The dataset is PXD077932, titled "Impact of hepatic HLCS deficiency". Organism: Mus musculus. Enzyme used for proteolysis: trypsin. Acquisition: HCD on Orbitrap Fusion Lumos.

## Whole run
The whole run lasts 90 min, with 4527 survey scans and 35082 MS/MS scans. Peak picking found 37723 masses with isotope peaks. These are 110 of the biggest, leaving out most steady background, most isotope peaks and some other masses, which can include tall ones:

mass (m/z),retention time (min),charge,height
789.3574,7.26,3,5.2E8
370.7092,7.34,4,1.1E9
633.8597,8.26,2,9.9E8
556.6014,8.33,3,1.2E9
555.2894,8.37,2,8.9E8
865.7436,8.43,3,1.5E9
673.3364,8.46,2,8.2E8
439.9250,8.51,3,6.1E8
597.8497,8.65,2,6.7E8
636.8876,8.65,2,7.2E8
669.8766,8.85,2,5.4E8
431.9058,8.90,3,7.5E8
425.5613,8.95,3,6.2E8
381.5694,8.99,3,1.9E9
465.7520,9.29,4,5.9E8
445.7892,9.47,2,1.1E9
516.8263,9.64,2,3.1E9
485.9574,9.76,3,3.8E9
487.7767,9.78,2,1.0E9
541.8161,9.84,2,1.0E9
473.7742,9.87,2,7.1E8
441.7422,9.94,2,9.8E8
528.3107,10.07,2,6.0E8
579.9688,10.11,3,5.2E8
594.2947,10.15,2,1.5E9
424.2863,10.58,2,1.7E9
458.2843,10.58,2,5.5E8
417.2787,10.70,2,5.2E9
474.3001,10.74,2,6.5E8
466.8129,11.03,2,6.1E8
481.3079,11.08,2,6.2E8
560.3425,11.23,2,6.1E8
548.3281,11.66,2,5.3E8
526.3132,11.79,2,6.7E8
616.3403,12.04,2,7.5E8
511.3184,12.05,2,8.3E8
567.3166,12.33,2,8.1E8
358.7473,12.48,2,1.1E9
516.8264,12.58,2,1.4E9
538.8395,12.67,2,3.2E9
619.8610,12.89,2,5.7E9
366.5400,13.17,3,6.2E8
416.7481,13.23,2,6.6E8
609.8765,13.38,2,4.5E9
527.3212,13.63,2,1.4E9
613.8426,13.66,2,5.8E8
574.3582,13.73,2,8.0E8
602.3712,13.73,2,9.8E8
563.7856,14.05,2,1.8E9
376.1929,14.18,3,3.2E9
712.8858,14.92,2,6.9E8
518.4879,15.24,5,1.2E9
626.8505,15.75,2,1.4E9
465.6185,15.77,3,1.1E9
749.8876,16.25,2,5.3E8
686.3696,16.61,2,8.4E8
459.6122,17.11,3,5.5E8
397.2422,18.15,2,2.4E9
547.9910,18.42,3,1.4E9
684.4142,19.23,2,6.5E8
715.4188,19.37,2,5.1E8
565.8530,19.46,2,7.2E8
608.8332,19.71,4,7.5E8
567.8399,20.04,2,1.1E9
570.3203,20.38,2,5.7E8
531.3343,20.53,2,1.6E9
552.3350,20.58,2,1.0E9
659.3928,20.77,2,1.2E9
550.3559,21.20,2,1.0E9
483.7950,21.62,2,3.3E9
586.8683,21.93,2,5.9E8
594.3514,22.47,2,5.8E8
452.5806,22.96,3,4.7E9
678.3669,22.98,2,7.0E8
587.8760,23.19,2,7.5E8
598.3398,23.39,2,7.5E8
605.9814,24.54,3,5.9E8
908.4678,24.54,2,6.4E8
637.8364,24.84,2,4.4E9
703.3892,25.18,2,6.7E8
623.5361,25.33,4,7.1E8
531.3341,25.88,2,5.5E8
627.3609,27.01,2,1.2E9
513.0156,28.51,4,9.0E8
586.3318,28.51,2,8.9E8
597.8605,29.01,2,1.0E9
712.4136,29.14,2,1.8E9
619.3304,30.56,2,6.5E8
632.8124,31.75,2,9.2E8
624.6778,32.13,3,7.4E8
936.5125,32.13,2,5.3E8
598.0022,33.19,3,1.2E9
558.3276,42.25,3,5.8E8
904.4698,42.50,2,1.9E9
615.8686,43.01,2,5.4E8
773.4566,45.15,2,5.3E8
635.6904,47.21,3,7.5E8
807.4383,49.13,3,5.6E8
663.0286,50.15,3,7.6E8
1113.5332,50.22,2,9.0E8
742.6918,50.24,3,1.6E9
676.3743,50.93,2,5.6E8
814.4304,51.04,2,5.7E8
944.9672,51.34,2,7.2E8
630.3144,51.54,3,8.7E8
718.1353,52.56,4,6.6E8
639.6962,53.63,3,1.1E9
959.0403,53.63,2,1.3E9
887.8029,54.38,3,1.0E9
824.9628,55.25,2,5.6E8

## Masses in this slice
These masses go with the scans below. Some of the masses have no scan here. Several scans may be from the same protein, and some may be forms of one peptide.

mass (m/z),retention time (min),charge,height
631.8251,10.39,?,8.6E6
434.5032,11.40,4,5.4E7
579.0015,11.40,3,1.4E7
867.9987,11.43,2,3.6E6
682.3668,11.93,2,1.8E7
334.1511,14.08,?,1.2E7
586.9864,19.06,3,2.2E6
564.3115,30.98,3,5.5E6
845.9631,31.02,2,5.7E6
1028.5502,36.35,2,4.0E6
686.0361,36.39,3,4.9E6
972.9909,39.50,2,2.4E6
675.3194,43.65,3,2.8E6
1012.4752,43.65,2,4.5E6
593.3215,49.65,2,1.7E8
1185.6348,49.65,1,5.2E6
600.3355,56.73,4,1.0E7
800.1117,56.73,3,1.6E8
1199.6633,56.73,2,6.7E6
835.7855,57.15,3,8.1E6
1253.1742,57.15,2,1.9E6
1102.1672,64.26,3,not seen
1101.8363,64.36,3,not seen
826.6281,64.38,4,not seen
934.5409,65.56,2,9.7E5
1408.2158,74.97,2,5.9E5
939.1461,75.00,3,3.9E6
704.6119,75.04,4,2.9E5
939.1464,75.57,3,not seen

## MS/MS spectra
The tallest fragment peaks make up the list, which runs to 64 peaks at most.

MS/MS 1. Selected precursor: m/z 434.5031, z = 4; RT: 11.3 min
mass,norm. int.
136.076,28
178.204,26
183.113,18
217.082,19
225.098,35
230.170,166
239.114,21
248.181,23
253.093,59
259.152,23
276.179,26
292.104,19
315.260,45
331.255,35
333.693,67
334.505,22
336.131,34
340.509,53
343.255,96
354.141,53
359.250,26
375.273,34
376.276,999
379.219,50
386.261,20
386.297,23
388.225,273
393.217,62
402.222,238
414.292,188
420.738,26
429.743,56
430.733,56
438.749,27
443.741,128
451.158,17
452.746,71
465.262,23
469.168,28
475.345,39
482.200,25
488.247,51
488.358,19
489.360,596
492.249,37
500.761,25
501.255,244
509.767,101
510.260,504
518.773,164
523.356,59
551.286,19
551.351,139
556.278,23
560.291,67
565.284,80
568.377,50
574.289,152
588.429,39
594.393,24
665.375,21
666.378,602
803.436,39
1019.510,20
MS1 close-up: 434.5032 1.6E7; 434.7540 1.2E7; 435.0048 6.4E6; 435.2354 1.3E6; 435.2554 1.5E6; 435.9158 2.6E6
Annotated peaks: 376.276 is y1 | 489.360 is y2 | 588.429 is y3 | 343.255 is b1 | 414.292 is b2 | 551.351 is b3 | 276.179 is b3++ | 666.378 is b4 | 333.693 is b4++ | 803.436 is b5 | 402.222 is b5++ | 452.746 is b6++ | 1019.510 is b7 | 510.260 is b7++ | 340.509 is b7+++ | 574.289 is b8++ | 359.250 is y1-NH3 | 393.217 is b5-H2O++ | 443.741 is b6-H2O++ | 501.255 is b7-H2O++ | 565.284 is b8-H2O++ | 315.260 is a1 | 386.297 is a2 | 523.356 is a3 | 217.082 is int TD | 225.098 is int HD-CO | 239.114 is int HT | 253.093 is int HD | 336.131 is int DHT-H2O | 354.141 is int DHT | 469.168 is int DHTD | 482.200 is int HTDQ | 230.170 is intact tag
Best hit: (+229.16)-LAHDHTDQVIK(+229.16) [99%]
Protein: Cytochrome P450 4A12A (Cyp4a12a, Q91WL5) (or a close relative)

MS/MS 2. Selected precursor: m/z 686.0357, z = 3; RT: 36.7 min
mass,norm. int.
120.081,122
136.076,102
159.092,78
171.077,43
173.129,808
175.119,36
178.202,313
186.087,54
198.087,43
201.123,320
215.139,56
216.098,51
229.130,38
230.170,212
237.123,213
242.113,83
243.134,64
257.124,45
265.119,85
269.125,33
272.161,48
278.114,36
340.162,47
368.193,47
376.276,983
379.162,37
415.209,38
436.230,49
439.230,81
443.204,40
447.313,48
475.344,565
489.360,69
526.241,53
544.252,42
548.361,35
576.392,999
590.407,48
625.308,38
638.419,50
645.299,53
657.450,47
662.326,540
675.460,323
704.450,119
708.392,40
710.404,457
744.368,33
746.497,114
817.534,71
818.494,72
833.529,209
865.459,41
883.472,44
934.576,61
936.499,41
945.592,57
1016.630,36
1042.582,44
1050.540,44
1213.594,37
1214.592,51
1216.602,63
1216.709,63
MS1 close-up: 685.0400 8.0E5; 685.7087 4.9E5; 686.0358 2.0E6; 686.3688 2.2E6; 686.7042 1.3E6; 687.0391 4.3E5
Annotated peaks: 376.276 is y1 | 475.344 is y2 | 576.392 is y3 | 675.460 is y4 | 746.497 is y5 | 833.529 is y6 | 934.576 is y7 | 201.123 is b2 | 272.161 is b3 | 744.368 is b8 | 657.450 is y4-H2O | 368.193 is b5-H2O | 439.230 is b6-H2O | 625.308 is b7-H2O | 173.129 is a2 | 186.087 is int AGG | 198.087 is int NT-H2O | 216.098 is int NT | 237.123 is int TY-CO | 257.124 is int AGGA | 265.119 is int TY | 278.114 is int YN | 379.162 is int TYN | 136.076 is immonium Y | 159.092 is immonium W | 230.170 is intact tag
Best hit: TVAGGAWTYNTTSAVTVK(+229.16) [99%]
Protein: Large ribosomal subunit protein eL43 (Rpl37a, P61514)

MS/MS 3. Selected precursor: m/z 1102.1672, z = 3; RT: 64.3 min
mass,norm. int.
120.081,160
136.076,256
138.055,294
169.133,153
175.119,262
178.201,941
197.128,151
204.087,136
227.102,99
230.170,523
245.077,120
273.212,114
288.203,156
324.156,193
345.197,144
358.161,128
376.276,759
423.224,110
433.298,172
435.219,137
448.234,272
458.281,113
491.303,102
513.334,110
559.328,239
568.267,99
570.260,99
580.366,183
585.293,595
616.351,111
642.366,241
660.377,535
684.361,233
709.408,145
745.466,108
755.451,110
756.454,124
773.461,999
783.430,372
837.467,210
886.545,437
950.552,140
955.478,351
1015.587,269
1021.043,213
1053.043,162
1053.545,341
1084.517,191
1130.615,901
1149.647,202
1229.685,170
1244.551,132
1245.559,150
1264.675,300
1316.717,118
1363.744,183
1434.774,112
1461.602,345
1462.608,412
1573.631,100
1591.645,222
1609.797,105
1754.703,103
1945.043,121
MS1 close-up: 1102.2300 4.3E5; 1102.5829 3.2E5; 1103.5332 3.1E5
Annotated peaks: 175.119 is y1 | 288.203 is y2 | 448.234 is y3 | 585.293 is y4 | 684.361 is y5 | 783.430 is y6 | 955.478 is y8 | 1084.517 is y9 | 1244.551 is y10 | 1461.602 is y12 | 345.197 is b1 | 458.281 is b2 | 559.328 is b3 | 660.377 is b4 | 773.461 is b5 | 886.545 is b6 | 1015.587 is b7 | 1130.615 is b8 | 1229.685 is b9 | 1316.717 is b10 | 568.267 is y4-NH3 | 1573.631 is y13-NH3 | 642.366 is b4-H2O | 755.451 is b5-H2O | 745.466 is a5 | 245.077 is int ED | 358.161 is int LED | 136.076 is immonium Y | 230.170 is intact tag | 756.454 is b5-H2O iso1 | 1245.559 is y10 iso1 | 1462.608 is y12 iso1
Best hit: (+229.16)-DLTTLLEDVSSM(+15.99)YEGC(+57.02)C(+57.02)EGDVVHC(+57.02)IR at M+1 [99%]
Protein: Afamin (Afm, O89020)

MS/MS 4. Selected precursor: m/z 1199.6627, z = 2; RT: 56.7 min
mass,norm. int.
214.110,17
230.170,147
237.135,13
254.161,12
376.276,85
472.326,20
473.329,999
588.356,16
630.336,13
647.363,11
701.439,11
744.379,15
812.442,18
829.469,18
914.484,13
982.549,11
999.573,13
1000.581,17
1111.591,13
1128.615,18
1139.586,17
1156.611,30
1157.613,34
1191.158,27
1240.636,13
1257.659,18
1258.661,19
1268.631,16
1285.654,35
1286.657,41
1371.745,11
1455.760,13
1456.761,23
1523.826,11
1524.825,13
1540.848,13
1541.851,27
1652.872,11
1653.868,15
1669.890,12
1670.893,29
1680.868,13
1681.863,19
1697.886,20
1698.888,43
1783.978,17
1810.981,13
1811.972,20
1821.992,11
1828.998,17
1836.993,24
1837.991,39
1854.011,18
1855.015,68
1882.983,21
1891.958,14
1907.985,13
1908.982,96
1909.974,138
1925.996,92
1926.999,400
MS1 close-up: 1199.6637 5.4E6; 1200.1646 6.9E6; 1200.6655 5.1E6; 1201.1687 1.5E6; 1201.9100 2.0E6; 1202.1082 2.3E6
Annotated peaks: 376.276 is y1 | 473.329 is y2 | 588.356 is y3 | 701.439 is y4 | 1000.581 is y7 | 1371.745 is y10 | 1541.851 is y12 | 254.161 is b2 | 630.336 is b5 | 744.379 is b6 | 914.484 is b8 | 1156.611 is b10 | 1285.654 is b11 | 1455.760 is b13 | 1697.886 is b15 | 1810.981 is b16 | 1925.996 is b17 | 1524.825 is y12-NH3 | 237.135 is b2-NH3 | 1139.586 is b10-NH3 | 1268.631 is b11-NH3 | 1680.868 is b15-NH3 | 1907.985 is b17-H2O | 1908.982 is b17-NH3 | 1128.615 is a10 | 1257.659 is a11 | 1669.890 is a15 | 1191.158 is p-NH3++ | 230.170 is intact tag | 1157.613 is b10 iso1 | 1258.661 is a11 iso1 | 1286.657 is b11 iso1 | 1681.863 is b15-NH3 iso1 | 1811.972 is b16 iso1 | 1909.974 is b17-NH3 iso1
Best hit: RPFTQNLGLEELGIELDPK(+229.16) [99%]
Protein: Dihydrolipoyl dehydrogenase, mitochondrial (Dld, O08749)

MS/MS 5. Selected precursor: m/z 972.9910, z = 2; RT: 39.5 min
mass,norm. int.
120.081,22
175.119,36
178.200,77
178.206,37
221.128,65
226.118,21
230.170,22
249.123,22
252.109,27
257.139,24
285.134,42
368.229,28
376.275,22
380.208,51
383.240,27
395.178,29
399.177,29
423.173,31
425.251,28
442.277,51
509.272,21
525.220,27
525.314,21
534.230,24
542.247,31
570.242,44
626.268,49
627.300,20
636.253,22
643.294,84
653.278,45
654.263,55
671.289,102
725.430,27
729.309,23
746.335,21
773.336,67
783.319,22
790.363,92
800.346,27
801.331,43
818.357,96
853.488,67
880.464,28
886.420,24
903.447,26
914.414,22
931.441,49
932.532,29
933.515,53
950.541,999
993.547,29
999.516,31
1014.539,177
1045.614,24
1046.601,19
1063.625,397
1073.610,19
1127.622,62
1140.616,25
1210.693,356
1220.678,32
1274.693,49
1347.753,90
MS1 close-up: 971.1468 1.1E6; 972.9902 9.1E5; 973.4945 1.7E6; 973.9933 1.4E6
Annotated peaks: 175.119 is y1 | 442.277 is y4 | 1014.539 is y10 | 1127.622 is y11 | 1274.693 is y12 | 249.123 is b2 | 534.230 is b5 | 671.289 is b6 | 818.357 is b7 | 931.441 is b8 | 368.229 is y3-NH3 | 425.251 is y4-NH3 | 525.314 is y5-CH4SO | 725.430 is y7-CH4SO | 853.488 is y9-CH4SO | 950.541 is y10-CH4SO | 1063.625 is y11-CH4SO | 1210.693 is y12-CH4SO | 1347.753 is y13-CH4SO | 653.278 is b6-H2O | 654.263 is b6-NH3 | 800.346 is b7-H2O | 801.331 is b7-NH3 | 914.414 is b8-NH3 | 221.128 is a2 | 643.294 is a6 | 790.363 is a7 | 903.447 is a8 | 226.118 is int PGA | 399.177 is int NHF | 423.173 is int GNNH | 120.081 is immonium F
Best hit: TFGNNHFLPGASLM(+15.99)GPLR [70%] / TFGNNHFLP(+15.99)GASLMGPLR [20%]
Protein: UDP-glucuronosyltransferase 1A6 (Ugt1a6, Q64435)

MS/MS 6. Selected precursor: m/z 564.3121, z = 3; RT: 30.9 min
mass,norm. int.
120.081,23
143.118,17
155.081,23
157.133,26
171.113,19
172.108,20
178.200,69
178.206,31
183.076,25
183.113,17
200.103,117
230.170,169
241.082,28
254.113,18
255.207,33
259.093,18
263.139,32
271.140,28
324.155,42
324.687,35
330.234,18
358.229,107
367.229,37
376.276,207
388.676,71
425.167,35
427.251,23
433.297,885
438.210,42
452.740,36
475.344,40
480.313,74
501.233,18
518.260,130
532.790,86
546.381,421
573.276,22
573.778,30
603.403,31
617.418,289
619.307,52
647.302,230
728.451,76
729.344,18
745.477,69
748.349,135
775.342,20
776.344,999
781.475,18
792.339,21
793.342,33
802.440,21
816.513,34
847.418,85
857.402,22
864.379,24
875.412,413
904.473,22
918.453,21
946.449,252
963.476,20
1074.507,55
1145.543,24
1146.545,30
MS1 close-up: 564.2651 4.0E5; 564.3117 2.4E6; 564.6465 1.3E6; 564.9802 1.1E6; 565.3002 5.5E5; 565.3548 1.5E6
Annotated peaks: 376.276 is y1 | 433.297 is y2 | 546.381 is y3 | 617.418 is y4 | 745.477 is y5 | 816.513 is y6 | 358.229 is b1 | 518.260 is b2 | 647.302 is b3 | 776.344 is b4 | 875.412 is b5 | 946.449 is b6 | 1074.507 is b7 | 1145.543 is b8 | 728.451 is y5-NH3 | 501.233 is b2-NH3 | 857.402 is b5-H2O | 330.234 is a1 | 619.307 is a3 | 748.349 is a4 | 847.418 is a5 | 918.453 is a6 | 143.118 is int VA-CO | 171.113 is int VA | 172.108 is int AQ-CO | 200.103 is int AQ | 241.082 is int EE-H2O | 259.093 is int EE | 271.140 is int AQA | 230.170 is intact tag | 1146.545 is b8 iso1
Best hit: (+229.16)-QC(+57.02)EEVAQALGK(+229.16) [99%]
Protein: Galactokinase (Galk1, Q9R0N0)

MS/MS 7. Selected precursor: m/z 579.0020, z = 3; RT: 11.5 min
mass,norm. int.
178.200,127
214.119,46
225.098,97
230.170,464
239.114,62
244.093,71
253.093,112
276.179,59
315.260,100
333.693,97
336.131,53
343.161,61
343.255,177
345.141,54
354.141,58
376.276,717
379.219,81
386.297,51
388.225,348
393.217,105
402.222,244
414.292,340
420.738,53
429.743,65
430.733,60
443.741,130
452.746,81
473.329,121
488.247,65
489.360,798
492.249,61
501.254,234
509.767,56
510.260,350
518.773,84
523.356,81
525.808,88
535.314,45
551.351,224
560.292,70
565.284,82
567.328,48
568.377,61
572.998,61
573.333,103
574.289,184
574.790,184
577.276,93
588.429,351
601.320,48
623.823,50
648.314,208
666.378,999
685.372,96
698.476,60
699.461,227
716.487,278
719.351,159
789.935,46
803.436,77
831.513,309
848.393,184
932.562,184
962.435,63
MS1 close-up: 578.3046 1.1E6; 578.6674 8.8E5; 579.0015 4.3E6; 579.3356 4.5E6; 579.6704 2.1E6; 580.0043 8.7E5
Same neutral mass as scan 1, in a different charge state and at about the same time. Recurring here: scan 1's b5, b5++, b6++, b7++, b8++, y1, y2 and y3.
Annotated peaks: 376.276 is y1 | 489.360 is y2 | 588.429 is y3 | 716.487 is y4 | 831.513 is y5 | 932.562 is y6 | 535.314 is y7++ | 343.255 is b1 | 414.292 is b2 | 551.351 is b3 | 276.179 is b3++ | 666.378 is b4 | 333.693 is b4++ | 803.436 is b5 | 402.222 is b5++ | 452.746 is b6++ | 510.260 is b7++ | 574.289 is b8++ | 623.823 is b9++ | 698.476 is y4-H2O | 699.461 is y4-NH3 | 393.217 is b5-H2O++ | 443.741 is b6-H2O++ | 501.254 is b7-H2O++ | 565.284 is b8-H2O++ | 315.260 is a1 | 386.297 is a2 | 523.356 is a3 | 572.998 is p-H2O+++ | 225.098 is int HD-CO | 239.114 is int HT | 244.093 is int DQ | 253.093 is int HD | 336.131 is int DHT-H2O | 343.161 is int DQV | 345.141 is int TDQ | 354.141 is int DHT | 230.170 is intact tag | 573.333 is p-H2O+++ iso1 | 574.790 is b8++ iso1
Best hit: (+229.16)-LAHDHTDQVIK(+229.16) [99%]
Protein: Cytochrome P450 4A12A (Cyp4a12a, Q91WL5) (or a close relative)

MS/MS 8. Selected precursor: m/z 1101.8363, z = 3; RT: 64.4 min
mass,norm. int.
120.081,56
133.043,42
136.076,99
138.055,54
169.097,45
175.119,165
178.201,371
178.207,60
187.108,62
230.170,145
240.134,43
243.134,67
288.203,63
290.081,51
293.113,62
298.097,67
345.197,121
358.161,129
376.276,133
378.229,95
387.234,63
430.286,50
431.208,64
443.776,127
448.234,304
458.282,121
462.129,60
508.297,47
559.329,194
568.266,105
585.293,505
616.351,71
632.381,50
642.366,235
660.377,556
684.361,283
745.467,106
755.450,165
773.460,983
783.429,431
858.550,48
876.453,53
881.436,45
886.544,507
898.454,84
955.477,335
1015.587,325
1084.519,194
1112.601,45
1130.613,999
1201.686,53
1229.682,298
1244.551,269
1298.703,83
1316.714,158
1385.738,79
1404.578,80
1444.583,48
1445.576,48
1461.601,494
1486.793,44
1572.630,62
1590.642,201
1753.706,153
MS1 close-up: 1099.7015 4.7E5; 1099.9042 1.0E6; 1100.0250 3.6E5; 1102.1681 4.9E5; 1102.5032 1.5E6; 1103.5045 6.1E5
Annotated peaks: 175.119 is y1 | 288.203 is y2 | 448.234 is y3 | 585.293 is y4 | 684.361 is y5 | 783.429 is y6 | 898.454 is y7 | 955.477 is y8 | 1084.519 is y9 | 1244.551 is y10 | 1404.578 is y11 | 1461.601 is y12 | 1590.642 is y13 | 1753.706 is y14 | 345.197 is b1 | 458.282 is b2 | 559.329 is b3 | 660.377 is b4 | 773.460 is b5 | 886.544 is b6 | 1015.587 is b7 | 1130.613 is b8 | 1229.682 is b9 | 1316.714 is b10 | 431.208 is y3-NH3 | 568.266 is y4-NH3 | 881.436 is y7-NH3 | 1444.583 is y12-NH3 | 1572.630 is y13-H2O | 642.366 is b4-H2O | 755.450 is b5-H2O | 1112.601 is b8-H2O | 1298.703 is b10-H2O | 1385.738 is b11-H2O | 1486.793 is b12-CH4SO | 430.286 is a2 | 632.381 is a4 | 745.467 is a5 | 858.550 is a6 | 1201.686 is a9 | 169.097 is int VS-H2O | 187.108 is int VS | 243.134 is int LE | 290.081 is int C(+57.02)E | 293.113 is int YE | 298.097 is int HC(+57.02) | 358.161 is int LED | 462.129 is int C(+57.02)EGD | 133.043 is immonium C(cam) | 136.076 is immonium Y | 230.170 is intact tag | 1445.576 is y12-NH3 iso1
Best hit: (+229.16)-DLTTLLEDVSSM(+15.99)YEGC(+57.02)C(+57.02)EGDVVHC(+57.02)IR [99%]
Protein: Afamin (Afm, O89020)

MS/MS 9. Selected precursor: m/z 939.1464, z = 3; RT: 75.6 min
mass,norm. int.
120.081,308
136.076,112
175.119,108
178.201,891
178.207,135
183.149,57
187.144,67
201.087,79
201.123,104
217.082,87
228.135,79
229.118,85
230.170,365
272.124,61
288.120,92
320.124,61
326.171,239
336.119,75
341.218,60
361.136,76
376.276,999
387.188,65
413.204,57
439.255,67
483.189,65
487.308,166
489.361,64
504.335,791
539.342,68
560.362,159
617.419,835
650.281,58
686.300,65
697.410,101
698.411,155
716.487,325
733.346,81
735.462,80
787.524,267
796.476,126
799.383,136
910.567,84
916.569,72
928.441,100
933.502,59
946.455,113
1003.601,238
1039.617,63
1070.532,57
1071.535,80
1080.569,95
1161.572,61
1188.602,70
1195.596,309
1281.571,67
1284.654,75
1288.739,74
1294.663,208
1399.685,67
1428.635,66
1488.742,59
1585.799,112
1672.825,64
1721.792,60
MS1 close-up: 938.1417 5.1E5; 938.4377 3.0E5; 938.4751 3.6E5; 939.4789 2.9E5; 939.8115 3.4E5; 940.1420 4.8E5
Annotated peaks: 376.276 is y1 | 504.335 is y2 | 617.419 is y3 | 716.487 is y4 | 787.524 is y5 | 916.569 is y6 | 1003.601 is y7 | 1288.739 is y10 | 361.136 is b4 | 686.300 is b7 | 799.383 is b8 | 946.455 is b9 | 1281.571 is b12 | 1428.635 is b13 | 487.308 is y2-NH3 | 928.441 is b9-H2O | 201.087 is int EA | 201.123 is int IS | 217.082 is int SE | 229.118 is int ID | 272.124 is int VGD | 288.120 is int SEA | 320.124 is int GDF | 326.171 is int PID | 336.119 is int YGD | 341.218 is int VIQ | 387.188 is int SEAV | 413.204 is int DSPI | 439.255 is int PIDL | 483.189 is int FYGD | 120.081 is immonium F | 136.076 is immonium Y | 230.170 is intact tag
Best hit: ASDSPIDLFYGDFVGDISEAVIQK(+229.16) [99%]
Protein: Guanine deaminase (Gda, Q9R111)

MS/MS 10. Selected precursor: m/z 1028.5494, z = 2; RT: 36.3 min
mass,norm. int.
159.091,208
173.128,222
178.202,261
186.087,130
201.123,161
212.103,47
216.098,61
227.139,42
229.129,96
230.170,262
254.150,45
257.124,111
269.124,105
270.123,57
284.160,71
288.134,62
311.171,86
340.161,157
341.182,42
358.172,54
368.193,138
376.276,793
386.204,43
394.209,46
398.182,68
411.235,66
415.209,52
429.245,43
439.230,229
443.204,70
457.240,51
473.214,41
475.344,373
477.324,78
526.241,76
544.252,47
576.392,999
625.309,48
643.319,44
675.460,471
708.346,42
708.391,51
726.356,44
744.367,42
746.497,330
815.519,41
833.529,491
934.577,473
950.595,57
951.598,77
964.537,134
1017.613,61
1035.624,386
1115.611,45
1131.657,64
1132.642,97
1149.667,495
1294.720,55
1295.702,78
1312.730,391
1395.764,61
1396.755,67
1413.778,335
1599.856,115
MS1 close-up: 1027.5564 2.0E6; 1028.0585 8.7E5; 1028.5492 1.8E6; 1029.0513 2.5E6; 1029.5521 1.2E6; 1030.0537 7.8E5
The same neutral mass as scan 2, at another charge and at about the same time. Shared peaks include that scan's b8, y1, y2, y3, y4, y5, y6 and y7.
Annotated peaks: 376.276 is y1 | 475.344 is y2 | 576.392 is y3 | 675.460 is y4 | 746.497 is y5 | 833.529 is y6 | 934.577 is y7 | 1035.624 is y8 | 1149.667 is y9 | 1312.730 is y10 | 1413.778 is y11 | 1599.856 is y12 | 201.123 is b2 | 386.204 is b5 | 457.240 is b6 | 643.319 is b7 | 744.367 is b8 | 815.519 is y6-H2O | 1017.613 is y8-H2O | 1131.657 is y9-H2O | 1132.642 is y9-NH3 | 1294.720 is y10-H2O | 1295.702 is y10-NH3 | 1395.764 is y11-H2O | 1396.755 is y11-NH3 | 254.150 is b3-H2O | 311.171 is b4-H2O | 368.193 is b5-H2O | 439.230 is b6-H2O | 625.309 is b7-H2O | 726.356 is b8-H2O | 173.128 is a2 | 429.245 is a6 | 186.087 is int AGG | 216.098 is int NT | 257.124 is int AGGA | 270.123 is int WT-H2O | 288.134 is int WT | 159.091 is immonium W | 230.170 is intact tag
Best hit: TVAGGAWTYNTTSAVTVK(+229.16) [99%]
Protein: Large ribosomal subunit protein eL43 (Rpl37a, P61514)

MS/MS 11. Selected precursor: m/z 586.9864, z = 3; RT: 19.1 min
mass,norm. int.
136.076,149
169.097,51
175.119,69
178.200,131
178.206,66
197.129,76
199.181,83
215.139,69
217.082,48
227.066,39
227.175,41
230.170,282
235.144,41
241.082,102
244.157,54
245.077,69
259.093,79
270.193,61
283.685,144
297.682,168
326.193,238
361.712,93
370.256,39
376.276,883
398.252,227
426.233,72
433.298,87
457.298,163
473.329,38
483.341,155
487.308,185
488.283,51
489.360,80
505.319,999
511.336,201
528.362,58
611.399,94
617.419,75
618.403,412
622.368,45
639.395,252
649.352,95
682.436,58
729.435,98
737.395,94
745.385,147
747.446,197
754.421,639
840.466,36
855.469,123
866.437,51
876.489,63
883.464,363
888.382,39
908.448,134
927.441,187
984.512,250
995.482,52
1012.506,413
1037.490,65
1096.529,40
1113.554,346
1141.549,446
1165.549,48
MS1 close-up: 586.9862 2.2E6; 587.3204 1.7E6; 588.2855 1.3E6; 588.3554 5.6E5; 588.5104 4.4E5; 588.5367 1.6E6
Annotated peaks: 376.276 is y1 | 505.319 is y2 | 618.403 is y3 | 747.446 is y4 | 876.489 is y5 | 745.385 is y10++ | 270.193 is b2 | 398.252 is b3 | 511.336 is b4 | 639.395 is b5 | 754.421 is b6 | 883.464 is b7 | 1012.506 is b8 | 1141.549 is b9 | 487.308 is y2-H2O | 244.157 is y2-H2O++ | 729.435 is y4-H2O | 622.368 is b5-NH3 | 737.395 is b6-NH3 | 866.437 is b7-NH3 | 995.482 is b8-NH3 | 370.256 is a3 | 483.341 is a4 | 611.399 is a5 | 855.469 is a7 | 984.512 is a8 | 1113.554 is a9 | 217.082 is int DE-CO | 227.066 is int DE-H2O | 241.082 is int EE-H2O | 245.077 is int DE | 259.093 is int EE | 230.170 is intact tag
Best hit: RIQLQDEEELEK(+229.16) [99%]
Protein: Cytochrome P450 4A12A (Cyp4a12a, Q91WL5)

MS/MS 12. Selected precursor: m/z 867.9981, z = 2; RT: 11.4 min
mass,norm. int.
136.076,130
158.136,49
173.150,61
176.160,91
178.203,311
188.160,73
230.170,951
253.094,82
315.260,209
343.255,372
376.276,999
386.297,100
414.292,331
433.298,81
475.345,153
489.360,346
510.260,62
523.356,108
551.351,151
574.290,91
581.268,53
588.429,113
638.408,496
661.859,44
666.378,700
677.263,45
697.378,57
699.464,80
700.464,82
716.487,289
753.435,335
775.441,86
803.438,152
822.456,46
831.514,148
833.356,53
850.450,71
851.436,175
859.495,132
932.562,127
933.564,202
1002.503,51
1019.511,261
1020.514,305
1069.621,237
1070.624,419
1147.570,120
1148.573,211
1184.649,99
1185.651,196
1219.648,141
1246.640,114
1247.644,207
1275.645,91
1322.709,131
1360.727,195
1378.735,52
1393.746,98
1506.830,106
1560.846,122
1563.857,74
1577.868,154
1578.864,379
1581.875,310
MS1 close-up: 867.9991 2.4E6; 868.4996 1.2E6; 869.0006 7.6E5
The same neutral mass as scan 1, at another charge and at about the same time. The peaks in common include scan 1's b4, b5, b7, b7++, b8++, y1, y2 and y3.
Annotated peaks: 376.276 is y1 | 489.360 is y2 | 588.429 is y3 | 716.487 is y4 | 831.514 is y5 | 932.562 is y6 | 1069.621 is y7 | 1184.649 is y8 | 343.255 is b1 | 414.292 is b2 | 551.351 is b3 | 666.378 is b4 | 803.438 is b5 | 1019.511 is b7 | 510.260 is b7++ | 1147.570 is b8 | 574.290 is b8++ | 1246.640 is b9 | 699.464 is y4-NH3 | 315.260 is a1 | 386.297 is a2 | 523.356 is a3 | 775.441 is a5 | 859.495 is p-NH3++ | 253.094 is int HD | 230.170 is intact tag | 1020.514 is b7 iso1
Best hit: (+229.16)-LAHDHTDQVIK(+229.16) [99%]
Protein: Cytochrome P450 4A12A (Cyp4a12a, Q91WL5) (or a close relative)

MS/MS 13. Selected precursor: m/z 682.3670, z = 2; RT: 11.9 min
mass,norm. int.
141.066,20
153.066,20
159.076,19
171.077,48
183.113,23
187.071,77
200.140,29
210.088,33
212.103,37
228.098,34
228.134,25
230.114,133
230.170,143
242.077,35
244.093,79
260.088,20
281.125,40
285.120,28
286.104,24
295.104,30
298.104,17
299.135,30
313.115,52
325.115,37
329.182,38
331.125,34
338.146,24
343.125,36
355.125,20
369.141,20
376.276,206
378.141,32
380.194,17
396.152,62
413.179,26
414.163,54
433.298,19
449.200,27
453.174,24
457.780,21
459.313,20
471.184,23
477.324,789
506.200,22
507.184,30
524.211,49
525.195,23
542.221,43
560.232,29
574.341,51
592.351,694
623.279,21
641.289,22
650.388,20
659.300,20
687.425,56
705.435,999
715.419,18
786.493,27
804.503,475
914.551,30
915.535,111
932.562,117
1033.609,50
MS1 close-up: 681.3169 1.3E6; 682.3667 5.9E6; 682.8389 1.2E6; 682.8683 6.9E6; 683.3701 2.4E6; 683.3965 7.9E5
Annotated peaks: 376.276 is y1 | 477.324 is y2 | 592.351 is y3 | 705.435 is y4 | 804.503 is y5 | 932.562 is y6 | 1033.609 is y7 | 187.071 is b2 | 244.093 is b3 | 331.125 is b4 | 560.232 is b6 | 659.300 is b7 | 459.313 is y2-H2O | 574.341 is y3-H2O | 687.425 is y4-H2O | 786.493 is y5-H2O | 914.551 is y6-H2O | 915.535 is y6-NH3 | 457.780 is y6-H2O++ | 313.115 is b4-H2O | 414.163 is b5-H2O | 542.221 is b6-H2O | 641.289 is b7-H2O | 159.076 is a2 | 200.140 is int QV-CO | 212.103 is int TQ-H2O | 228.134 is int QV | 230.114 is int TQ | 242.077 is int DGS-H2O | 260.088 is int DGS | 329.182 is int TQV | 230.170 is intact tag
Best hit: ADGSTQVIDTK(+229.16) [99%]
Protein: Dihydrolipoyl dehydrogenase, mitochondrial (Dld, O08749)

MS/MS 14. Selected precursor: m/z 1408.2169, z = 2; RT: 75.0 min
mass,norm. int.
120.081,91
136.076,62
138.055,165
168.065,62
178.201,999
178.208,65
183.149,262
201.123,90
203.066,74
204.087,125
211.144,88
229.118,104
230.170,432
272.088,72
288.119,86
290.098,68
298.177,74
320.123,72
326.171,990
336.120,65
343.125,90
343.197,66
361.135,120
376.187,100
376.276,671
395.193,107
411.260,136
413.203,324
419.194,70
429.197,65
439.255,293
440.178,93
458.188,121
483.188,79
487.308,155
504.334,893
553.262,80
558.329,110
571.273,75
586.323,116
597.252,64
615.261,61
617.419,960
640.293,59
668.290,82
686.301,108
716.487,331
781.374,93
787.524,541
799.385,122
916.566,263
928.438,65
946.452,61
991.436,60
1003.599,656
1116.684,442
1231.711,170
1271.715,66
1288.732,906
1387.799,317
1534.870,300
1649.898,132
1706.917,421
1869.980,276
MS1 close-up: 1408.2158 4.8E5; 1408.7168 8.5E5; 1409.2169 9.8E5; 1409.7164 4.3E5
The same neutral mass as scan 9, in a different charge state. Recurring here: scan 9's y1, y2, y3, y4, y5, y6, y7 and y10.
Annotated peaks: 376.276 is y1 | 504.334 is y2 | 617.419 is y3 | 716.487 is y4 | 787.524 is y5 | 916.566 is y6 | 1003.599 is y7 | 1116.684 is y8 | 1231.711 is y9 | 1288.732 is y10 | 1387.799 is y11 | 1534.870 is y12 | 1649.898 is y13 | 1706.917 is y14 | 1869.980 is y15 | 361.135 is b4 | 458.188 is b5 | 571.273 is b6 | 686.301 is b7 | 799.385 is b8 | 946.452 is b9 | 487.308 is y2-NH3 | 1271.715 is y10-NH3 | 343.125 is b4-H2O | 440.178 is b5-H2O | 553.262 is b6-H2O | 668.290 is b7-H2O | 781.374 is b8-H2O | 928.438 is b9-H2O | 183.149 is int PI-CO | 201.123 is int IS | 203.066 is int SD | 211.144 is int PI | 229.118 is int ID | 272.088 is int SDS-H2O | 288.119 is int SEA | 290.098 is int SDS | 298.177 is int SPI | 320.123 is int GDF | 326.171 is int PID | 336.120 is int YGD | 376.187 is int DLF | 413.203 is int DSPI | 419.194 is int GDFV | 439.255 is int PIDL | 483.188 is int FYGD | 586.323 is int PIDLF | 120.081 is immonium F | 136.076 is immonium Y | 230.170 is intact tag
Best hit: ASDSPIDLFYGDFVGDISEAVIQK(+229.16) [99%]
Protein: Guanine deaminase (Gda, Q9R111)

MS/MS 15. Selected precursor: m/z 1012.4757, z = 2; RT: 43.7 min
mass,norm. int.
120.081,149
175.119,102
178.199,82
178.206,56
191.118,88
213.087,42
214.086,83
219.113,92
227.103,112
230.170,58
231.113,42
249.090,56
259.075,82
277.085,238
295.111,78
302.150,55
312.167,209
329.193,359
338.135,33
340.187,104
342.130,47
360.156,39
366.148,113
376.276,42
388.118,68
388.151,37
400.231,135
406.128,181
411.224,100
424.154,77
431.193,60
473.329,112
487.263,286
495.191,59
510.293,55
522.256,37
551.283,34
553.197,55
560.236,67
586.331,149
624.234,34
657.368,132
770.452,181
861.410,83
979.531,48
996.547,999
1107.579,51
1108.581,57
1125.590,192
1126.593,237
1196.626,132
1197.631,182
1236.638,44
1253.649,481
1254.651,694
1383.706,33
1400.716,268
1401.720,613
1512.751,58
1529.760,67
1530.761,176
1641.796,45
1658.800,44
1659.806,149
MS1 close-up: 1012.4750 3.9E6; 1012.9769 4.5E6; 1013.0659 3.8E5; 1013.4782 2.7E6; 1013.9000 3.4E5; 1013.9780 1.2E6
Annotated peaks: 175.119 is y1 | 329.193 is y3 | 400.231 is y4 | 487.263 is y5 | 586.331 is y6 | 657.368 is y7 | 770.452 is y8 | 996.547 is y10 | 1125.590 is y11 | 1196.626 is y12 | 1253.649 is y13 | 1400.716 is y14 | 1529.760 is y15 | 1658.800 is y16 | 219.113 is b2 | 366.148 is b3 | 495.191 is b4 | 624.234 is b5 | 312.167 is y3-NH3 | 1107.579 is y11-H2O | 302.150 is b3-CH4SO | 431.193 is b4-CH4SO | 560.236 is b5-CH4SO | 191.118 is a2 | 227.103 is int EP | 249.090 is int M(+15.99)E-CO | 259.075 is int M(+15.99)E-H2O | 277.085 is int M(+15.99)E | 295.111 is int FM(+15.99) | 340.187 is int PEL | 388.118 is int M(+15.99)EE-H2O | 406.128 is int M(+15.99)EE | 411.224 is int PELA | 424.154 is int FM(+15.99)E | 510.293 is int PELAV | 553.197 is int FM(+15.99)EE | 120.081 is immonium F | 1108.581 is y11-H2O iso1 | 1126.593 is y11 iso1 | 1197.631 is y12 iso1 | 1254.651 is y13 iso1
Best hit: AFM(+15.99)EEFGAEPELAVSAPGR [99%]
Protein: Galactokinase (Galk1, Q9R0N0)

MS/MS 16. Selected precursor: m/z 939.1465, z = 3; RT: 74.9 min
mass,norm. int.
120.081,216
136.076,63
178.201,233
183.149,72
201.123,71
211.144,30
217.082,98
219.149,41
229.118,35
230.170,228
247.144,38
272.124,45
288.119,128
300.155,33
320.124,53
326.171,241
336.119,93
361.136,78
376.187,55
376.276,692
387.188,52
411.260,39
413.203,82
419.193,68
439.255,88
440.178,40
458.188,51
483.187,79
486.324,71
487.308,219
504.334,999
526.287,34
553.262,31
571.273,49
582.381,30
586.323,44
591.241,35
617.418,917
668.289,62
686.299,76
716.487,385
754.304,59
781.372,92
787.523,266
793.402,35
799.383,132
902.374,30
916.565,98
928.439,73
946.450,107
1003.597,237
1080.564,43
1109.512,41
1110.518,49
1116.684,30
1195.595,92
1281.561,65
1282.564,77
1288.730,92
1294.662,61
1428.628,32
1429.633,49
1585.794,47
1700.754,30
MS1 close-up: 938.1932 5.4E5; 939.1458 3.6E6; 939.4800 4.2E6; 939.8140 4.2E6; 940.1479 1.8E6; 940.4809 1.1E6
Same precursor as scan 9. The peaks in common include that scan's y1, y2, y3, y4, y5, y6, y7 and y10.
Annotated peaks: 376.276 is y1 | 504.334 is y2 | 617.418 is y3 | 716.487 is y4 | 787.523 is y5 | 916.565 is y6 | 1003.597 is y7 | 1116.684 is y8 | 1288.730 is y10 | 361.136 is b4 | 458.188 is b5 | 571.273 is b6 | 686.299 is b7 | 799.383 is b8 | 946.450 is b9 | 1109.512 is b10 | 1281.561 is b12 | 1428.628 is b13 | 486.324 is y2-H2O | 487.308 is y2-NH3 | 440.178 is b5-H2O | 553.262 is b6-H2O | 668.289 is b7-H2O | 781.372 is b8-H2O | 928.439 is b9-H2O | 183.149 is int PI-CO | 201.123 is int IS | 211.144 is int PI | 217.082 is int SE | 219.149 is int FV-CO | 229.118 is int ID | 247.144 is int FV | 272.124 is int VGD | 288.119 is int SEA | 300.155 is int EAV | 320.124 is int GDF | 326.171 is int PID | 336.119 is int YGD | 376.187 is int DLF | 387.188 is int SEAV | 413.203 is int DSPI | 419.193 is int GDFV | 439.255 is int PIDL | 483.187 is int FYGD | 586.323 is int PIDLF | 120.081 is immonium F | 136.076 is immonium Y | 230.170 is intact tag | 1110.518 is b10 iso1 | 1282.564 is b12 iso1 | 1429.633 is b13 iso1
Best hit: ASDSPIDLFYGDFVGDISEAVIQK(+229.16) [99%]
Protein: Guanine deaminase (Gda, Q9R111)

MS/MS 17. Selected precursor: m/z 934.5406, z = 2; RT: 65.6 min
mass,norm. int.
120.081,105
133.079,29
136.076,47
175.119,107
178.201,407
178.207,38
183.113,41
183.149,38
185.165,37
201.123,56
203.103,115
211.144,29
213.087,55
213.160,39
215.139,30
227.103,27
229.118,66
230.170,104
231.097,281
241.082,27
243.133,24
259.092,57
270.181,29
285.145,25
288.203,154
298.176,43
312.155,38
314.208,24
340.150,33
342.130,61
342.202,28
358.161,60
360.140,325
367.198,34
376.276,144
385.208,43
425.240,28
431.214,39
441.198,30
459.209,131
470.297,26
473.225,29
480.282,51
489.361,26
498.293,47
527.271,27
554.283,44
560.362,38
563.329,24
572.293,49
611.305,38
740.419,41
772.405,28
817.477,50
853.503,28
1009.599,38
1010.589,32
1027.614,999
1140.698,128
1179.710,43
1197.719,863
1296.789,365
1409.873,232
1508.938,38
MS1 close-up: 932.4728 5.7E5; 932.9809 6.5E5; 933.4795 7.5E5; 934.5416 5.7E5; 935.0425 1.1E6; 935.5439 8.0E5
Annotated peaks: 175.119 is y1 | 288.203 is y2 | 817.477 is y7 | 1027.614 is y9 | 1140.698 is y10 | 1197.719 is y11 | 1296.789 is y12 | 1409.873 is y13 | 1508.938 is y14 | 231.097 is b2 | 360.140 is b3 | 459.209 is b4 | 572.293 is b5 | 1009.599 is y9-H2O | 1010.589 is y9-NH3 | 1179.710 is y11-H2O | 213.087 is b2-H2O | 342.130 is b3-H2O | 441.198 is b4-H2O | 554.283 is b5-H2O | 203.103 is a2 | 431.214 is a4 | 183.113 is int LS-H2O | 183.149 is int LP-CO | 185.165 is int VL-CO | 201.123 is int LS | 211.144 is int LP | 213.160 is int VL | 215.139 is int IE-CO | 229.118 is int EV | 241.082 is int EE-H2O | 243.133 is int IE | 259.092 is int EE | 270.181 is int LVG | 298.176 is int PLS | 314.208 is int SII | 340.150 is int EEV-H2O | 342.202 is int EVL | 358.161 is int EEV | 385.208 is int PLSS | 498.293 is int PLSSI
Best hit: TEEVLVGLPLSSIIEIR [99%]
Protein: Synaptosomal-associated protein 47 (Snap47, Q8R570)

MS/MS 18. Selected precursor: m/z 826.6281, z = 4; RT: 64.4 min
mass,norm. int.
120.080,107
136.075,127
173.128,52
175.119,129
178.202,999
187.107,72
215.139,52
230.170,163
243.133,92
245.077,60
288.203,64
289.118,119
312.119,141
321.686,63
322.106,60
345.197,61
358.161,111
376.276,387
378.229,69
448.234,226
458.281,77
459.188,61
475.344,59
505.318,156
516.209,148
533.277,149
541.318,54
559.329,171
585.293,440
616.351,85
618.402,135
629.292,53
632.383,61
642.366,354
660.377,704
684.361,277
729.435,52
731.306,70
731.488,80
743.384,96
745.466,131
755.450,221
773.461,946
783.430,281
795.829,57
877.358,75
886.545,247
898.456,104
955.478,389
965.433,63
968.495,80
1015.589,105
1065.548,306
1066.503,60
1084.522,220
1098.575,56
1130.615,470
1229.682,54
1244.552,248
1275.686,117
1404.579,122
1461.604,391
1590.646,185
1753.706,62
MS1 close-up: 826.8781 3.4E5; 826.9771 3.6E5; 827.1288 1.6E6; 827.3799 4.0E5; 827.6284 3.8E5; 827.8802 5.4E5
Same neutral mass as scan 8, in a different charge state and at about the same time. Shared peaks include scan 8's y7, y8, y9, y10, y11, y12, y13 and y14.
Annotated peaks: 175.119 is y1 | 288.203 is y2 | 448.234 is y3 | 585.293 is y4 | 684.361 is y5 | 783.430 is y6 | 898.456 is y7 | 955.478 is y8 | 1084.522 is y9 | 1244.552 is y10 | 1404.579 is y11 | 1461.604 is y12 | 731.306 is y12++ | 1590.646 is y13 | 795.829 is y13++ | 1753.706 is y14 | 877.358 is y14++ | 345.197 is b1 | 458.281 is b2 | 559.329 is b3 | 660.377 is b4 | 773.461 is b5 | 886.545 is b6 | 1015.589 is b7 | 1130.615 is b8 | 1229.682 is b9 | 1066.503 is y9-H2O | 541.318 is b3-H2O | 642.366 is b4-H2O | 755.450 is b5-H2O | 632.383 is a4 | 745.466 is a5 | 187.107 is int VS | 215.139 is int LT | 243.133 is int LE | 245.077 is int ED | 322.106 is int SSM(+15.99) | 358.161 is int LED | 136.075 is immonium Y | 230.170 is intact tag
Best hit: (+229.16)-DLTTLLEDVSSM(+15.99)YEGC(+57.02)C(+57.02)EGDVVHC(+57.02)IR [99%]
Protein: Afamin (Afm, O89020)

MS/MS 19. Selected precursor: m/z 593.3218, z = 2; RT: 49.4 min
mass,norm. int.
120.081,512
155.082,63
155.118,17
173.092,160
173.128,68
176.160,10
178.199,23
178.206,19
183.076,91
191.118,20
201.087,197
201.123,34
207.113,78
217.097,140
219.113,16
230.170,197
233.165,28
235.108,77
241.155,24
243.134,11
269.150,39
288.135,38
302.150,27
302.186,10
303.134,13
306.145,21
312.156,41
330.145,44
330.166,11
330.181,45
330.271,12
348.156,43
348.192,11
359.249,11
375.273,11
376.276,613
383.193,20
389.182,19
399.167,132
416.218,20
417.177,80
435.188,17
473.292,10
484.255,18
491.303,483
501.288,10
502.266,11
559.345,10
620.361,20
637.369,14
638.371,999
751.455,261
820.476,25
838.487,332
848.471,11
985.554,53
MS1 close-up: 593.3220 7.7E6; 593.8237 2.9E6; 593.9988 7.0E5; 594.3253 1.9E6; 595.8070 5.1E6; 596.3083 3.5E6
Annotated peaks: 376.276 is y1 | 491.303 is y2 | 638.371 is y3 | 751.455 is y4 | 838.487 is y5 | 985.554 is y6 | 201.087 is b2 | 348.156 is b3 | 435.188 is b4 | 359.249 is y1-NH3 | 473.292 is y2-H2O | 620.361 is y3-H2O | 820.476 is y5-H2O | 183.076 is b2-H2O | 330.145 is b3-H2O | 417.177 is b4-H2O | 173.092 is a2 | 173.128 is int SL-CO | 191.118 is int AF-CO | 201.123 is int SL | 207.113 is int FS-CO | 217.097 is int FS-H2O | 219.113 is int AF | 235.108 is int FS | 288.135 is int AFS-H2O | 306.145 is int AFS | 330.181 is int FSL-H2O | 348.192 is int FSL | 120.081 is immonium F | 230.170 is intact tag
Best hit: EAFSLFDK(+229.16) [99%]
Protein: Calmodulin-1 (Calm1, P0DP26) (or a close relative)

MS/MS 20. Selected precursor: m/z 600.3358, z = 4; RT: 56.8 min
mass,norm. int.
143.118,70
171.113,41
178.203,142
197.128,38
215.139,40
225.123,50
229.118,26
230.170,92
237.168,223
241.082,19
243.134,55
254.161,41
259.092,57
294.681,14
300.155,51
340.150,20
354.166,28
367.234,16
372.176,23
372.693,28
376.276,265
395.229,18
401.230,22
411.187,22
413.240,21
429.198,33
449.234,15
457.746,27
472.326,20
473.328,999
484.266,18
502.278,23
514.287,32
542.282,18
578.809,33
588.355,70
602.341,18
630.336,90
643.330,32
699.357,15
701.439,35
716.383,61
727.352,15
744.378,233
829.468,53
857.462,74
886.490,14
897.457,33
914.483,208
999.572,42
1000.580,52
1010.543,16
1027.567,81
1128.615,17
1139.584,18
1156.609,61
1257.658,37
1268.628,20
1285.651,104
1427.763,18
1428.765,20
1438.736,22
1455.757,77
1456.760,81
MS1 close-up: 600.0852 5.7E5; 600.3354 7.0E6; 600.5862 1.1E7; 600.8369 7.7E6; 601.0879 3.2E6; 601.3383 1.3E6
Same neutral mass as scan 4, at another charge and at about the same time. Recurring here: that scan's b10, b11, b13, y1, y2, y3, y4 and y7.
Annotated peaks: 376.276 is y1 | 473.328 is y2 | 237.168 is y2++ | 588.355 is y3 | 294.681 is y3++ | 701.439 is y4 | 1000.580 is y7 | 254.161 is b2 | 401.230 is b3 | 502.278 is b4 | 630.336 is b5 | 744.378 is b6 | 372.693 is b6++ | 857.462 is b7 | 914.483 is b8 | 457.746 is b8++ | 1027.567 is b9 | 514.287 is b9++ | 1156.609 is b10 | 578.809 is b10++ | 1285.651 is b11 | 643.330 is b11++ | 1455.757 is b13 | 484.266 is b4-H2O | 727.352 is b6-NH3 | 897.457 is b8-NH3 | 449.234 is b8-NH3++ | 1010.543 is b9-NH3 | 1139.584 is b10-NH3 | 1268.628 is b11-NH3 | 1438.736 is b13-NH3 | 602.341 is a5 | 716.383 is a6 | 829.468 is a7 | 886.490 is a8 | 999.572 is a9 | 1128.615 is a10 | 1257.658 is a11 | 1427.763 is a13 | 143.118 is int LG-CO | 171.113 is int LG | 215.139 is int LE-CO | 225.123 is int LE-H2O | 229.118 is int LD | 241.082 is int EE-H2O | 243.134 is int LE | 259.092 is int EE | 300.155 is int GLE | 354.166 is int LEE-H2O | 372.176 is int LEE | 413.240 is int LGLE | 429.198 is int GLEE | 230.170 is intact tag | 1428.765 is a13 iso1 | 1456.760 is b13 iso1
Best hit: RPFTQNLGLEELGIELDPK(+229.16) [99%]
Protein: Dihydrolipoyl dehydrogenase, mitochondrial (Dld, O08749)

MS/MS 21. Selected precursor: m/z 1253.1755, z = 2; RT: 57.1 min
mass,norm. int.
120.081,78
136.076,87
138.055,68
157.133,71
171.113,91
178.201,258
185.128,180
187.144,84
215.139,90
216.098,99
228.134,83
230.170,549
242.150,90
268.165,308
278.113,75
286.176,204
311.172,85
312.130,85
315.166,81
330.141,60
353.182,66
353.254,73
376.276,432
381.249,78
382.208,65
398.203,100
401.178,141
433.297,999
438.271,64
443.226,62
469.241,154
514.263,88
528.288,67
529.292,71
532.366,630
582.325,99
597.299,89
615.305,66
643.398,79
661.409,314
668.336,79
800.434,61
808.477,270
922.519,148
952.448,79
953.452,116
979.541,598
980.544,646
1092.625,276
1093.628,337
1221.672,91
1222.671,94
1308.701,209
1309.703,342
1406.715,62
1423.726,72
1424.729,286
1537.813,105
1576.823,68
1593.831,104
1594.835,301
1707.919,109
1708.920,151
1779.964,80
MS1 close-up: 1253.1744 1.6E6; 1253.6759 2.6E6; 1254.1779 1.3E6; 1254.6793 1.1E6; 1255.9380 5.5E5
Annotated peaks: 376.276 is y1 | 433.297 is y2 | 532.366 is y3 | 661.409 is y4 | 808.477 is y5 | 922.519 is y6 | 979.541 is y7 | 1092.625 is y8 | 1221.672 is y9 | 1308.701 is y10 | 1423.726 is y11 | 1593.831 is y13 | 185.128 is b2 | 286.176 is b3 | 643.398 is y4-H2O | 268.165 is b3-H2O | 381.249 is b4-H2O | 438.271 is b5-H2O | 582.325 is b7-H2O | 157.133 is a2 | 171.113 is int LG | 187.144 is int TL-CO | 215.139 is int TL | 216.098 is int SQ | 228.134 is int LGG | 242.150 is int ALG | 315.166 is int LGGS | 330.141 is int GGSQ | 120.081 is immonium F | 230.170 is intact tag | 980.544 is y7 iso1 | 1093.628 is y8 iso1 | 1222.671 is y9 iso1
Best hit: LATLGGSQALGLDSEIGNFEVGK(+229.16) [99%]
Protein: Guanine deaminase (Gda, Q9R111)

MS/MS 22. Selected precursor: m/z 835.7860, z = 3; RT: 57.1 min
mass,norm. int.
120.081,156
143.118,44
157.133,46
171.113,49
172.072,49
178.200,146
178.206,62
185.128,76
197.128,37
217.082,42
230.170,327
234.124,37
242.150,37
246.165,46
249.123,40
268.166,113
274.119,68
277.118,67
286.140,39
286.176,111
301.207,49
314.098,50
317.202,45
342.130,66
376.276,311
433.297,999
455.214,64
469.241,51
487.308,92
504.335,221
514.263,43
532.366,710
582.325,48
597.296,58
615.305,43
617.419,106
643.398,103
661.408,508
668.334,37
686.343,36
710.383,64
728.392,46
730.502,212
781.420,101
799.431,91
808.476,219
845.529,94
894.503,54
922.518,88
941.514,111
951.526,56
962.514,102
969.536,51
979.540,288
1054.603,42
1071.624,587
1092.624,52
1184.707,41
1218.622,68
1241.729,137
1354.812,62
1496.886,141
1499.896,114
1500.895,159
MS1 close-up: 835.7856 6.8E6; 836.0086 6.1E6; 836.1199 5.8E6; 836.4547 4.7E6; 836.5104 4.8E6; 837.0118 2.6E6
The same neutral mass as scan 21, at another charge and at about the same time. The peaks in common include scan 21's y1, y2, y3, y4, y5, y6, y7 and y8.
Annotated peaks: 376.276 is y1 | 433.297 is y2 | 532.366 is y3 | 661.408 is y4 | 808.476 is y5 | 922.518 is y6 | 979.540 is y7 | 1092.624 is y8 | 185.128 is b2 | 286.176 is b3 | 728.392 is b8 | 799.431 is b9 | 969.536 is b11 | 643.398 is y4-H2O | 962.514 is y7-NH3 | 268.166 is b3-H2O | 582.325 is b7-H2O | 710.383 is b8-H2O | 781.420 is b9-H2O | 894.503 is b10-H2O | 951.526 is b11-H2O | 157.133 is a2 | 143.118 is int LG-CO | 171.113 is int LG | 172.072 is int GN | 217.082 is int SE | 242.150 is int ALG | 249.123 is int FE-CO | 277.118 is int FE | 286.140 is int GLD | 120.081 is immonium F | 230.170 is intact tag
Best hit: LATLGGSQALGLDSEIGNFEVGK(+229.16) [99%]
Protein: Guanine deaminase (Gda, Q9R111)

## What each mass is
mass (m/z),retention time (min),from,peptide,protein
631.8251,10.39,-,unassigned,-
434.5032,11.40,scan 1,(+229.16)-LAHDHTDQVIK(+229.16),Cyp4a12a (or a close relative)
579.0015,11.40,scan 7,(+229.16)-LAHDHTDQVIK(+229.16),Cyp4a12a (or a close relative)
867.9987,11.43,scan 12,(+229.16)-LAHDHTDQVIK(+229.16),Cyp4a12a (or a close relative)
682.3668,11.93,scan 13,ADGSTQVIDTK(+229.16),Dld
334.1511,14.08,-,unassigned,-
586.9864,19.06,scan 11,RIQLQDEEELEK(+229.16),Cyp4a12a
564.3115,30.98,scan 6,(+229.16)-QC(+57.02)EEVAQALGK(+229.16),Galk1
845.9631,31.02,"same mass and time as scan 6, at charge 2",(+229.16)-QC(+57.02)EEVAQALGK(+229.16),Galk1
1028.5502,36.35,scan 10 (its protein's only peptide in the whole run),TVAGGAWTYNTTSAVTVK(+229.16),Rpl37a (rests on one peptide)
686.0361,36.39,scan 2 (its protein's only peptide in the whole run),TVAGGAWTYNTTSAVTVK(+229.16),Rpl37a (rests on one peptide)
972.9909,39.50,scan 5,TFGNNHFLPGASLM(+15.99)GPLR (site uncertain),Ugt1a6
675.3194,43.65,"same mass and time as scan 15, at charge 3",AFM(+15.99)EEFGAEPELAVSAPGR,Galk1
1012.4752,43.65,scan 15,AFM(+15.99)EEFGAEPELAVSAPGR,Galk1
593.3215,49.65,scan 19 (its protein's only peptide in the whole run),EAFSLFDK(+229.16),Calm1 (or a close relative) (rests on one peptide)
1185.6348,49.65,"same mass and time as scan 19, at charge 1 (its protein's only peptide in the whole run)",EAFSLFDK(+229.16),Calm1 (or a close relative) (rests on one peptide)
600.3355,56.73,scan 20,RPFTQNLGLEELGIELDPK(+229.16),Dld
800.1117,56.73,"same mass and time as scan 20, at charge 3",RPFTQNLGLEELGIELDPK(+229.16),Dld
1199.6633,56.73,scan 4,RPFTQNLGLEELGIELDPK(+229.16),Dld
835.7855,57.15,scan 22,LATLGGSQALGLDSEIGNFEVGK(+229.16),Gda
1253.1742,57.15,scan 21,LATLGGSQALGLDSEIGNFEVGK(+229.16),Gda
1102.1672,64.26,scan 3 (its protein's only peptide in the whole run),(+229.16)-DLTTLLEDVSSM(+15.99)YEGC(+57.02)C(+57.02)EGDVVHC(+57.02)IR at M+1,Afm (rests on one peptide)
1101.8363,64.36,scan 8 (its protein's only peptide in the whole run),(+229.16)-DLTTLLEDVSSM(+15.99)YEGC(+57.02)C(+57.02)EGDVVHC(+57.02)IR,Afm (rests on one peptide)
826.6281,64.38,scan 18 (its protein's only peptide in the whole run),(+229.16)-DLTTLLEDVSSM(+15.99)YEGC(+57.02)C(+57.02)EGDVVHC(+57.02)IR,Afm (rests on one peptide)
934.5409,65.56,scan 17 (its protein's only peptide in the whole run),TEEVLVGLPLSSIIEIR,Snap47 (rests on one peptide)
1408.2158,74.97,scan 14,ASDSPIDLFYGDFVGDISEAVIQK(+229.16),Gda
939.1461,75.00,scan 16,ASDSPIDLFYGDFVGDISEAVIQK(+229.16),Gda
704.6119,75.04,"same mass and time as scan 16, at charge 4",ASDSPIDLFYGDFVGDISEAVIQK(+229.16),Gda
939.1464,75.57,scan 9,ASDSPIDLFYGDFVGDISEAVIQK(+229.16),Gda

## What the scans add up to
- Scans 1, 7, 11 and 12: 2 peptides of Cytochrome P450 4A12A (Cyp4a12a, Q91WL5). These scans cover residues 256-266 and 269-280 of its 508 residues. 1 of the peptides could also come from a close relative.
- Scans 4, 13 and 20: 2 peptides of Dihydrolipoyl dehydrogenase, mitochondrial (Dld, O08749). These scans cover residues 167-177 and 316-334 of its 509 residues.
- Scans 6 and 15: 2 peptides of Galactokinase (Galk1, Q9R0N0). These scans cover residues 19-37 and 242-252 of its 392 residues.
- Scans 9, 14, 16, 21 and 22: 2 peptides of Guanine deaminase (Gda, Q9R111). These scans cover residues 371-393 and 404-427 of its 454 residues.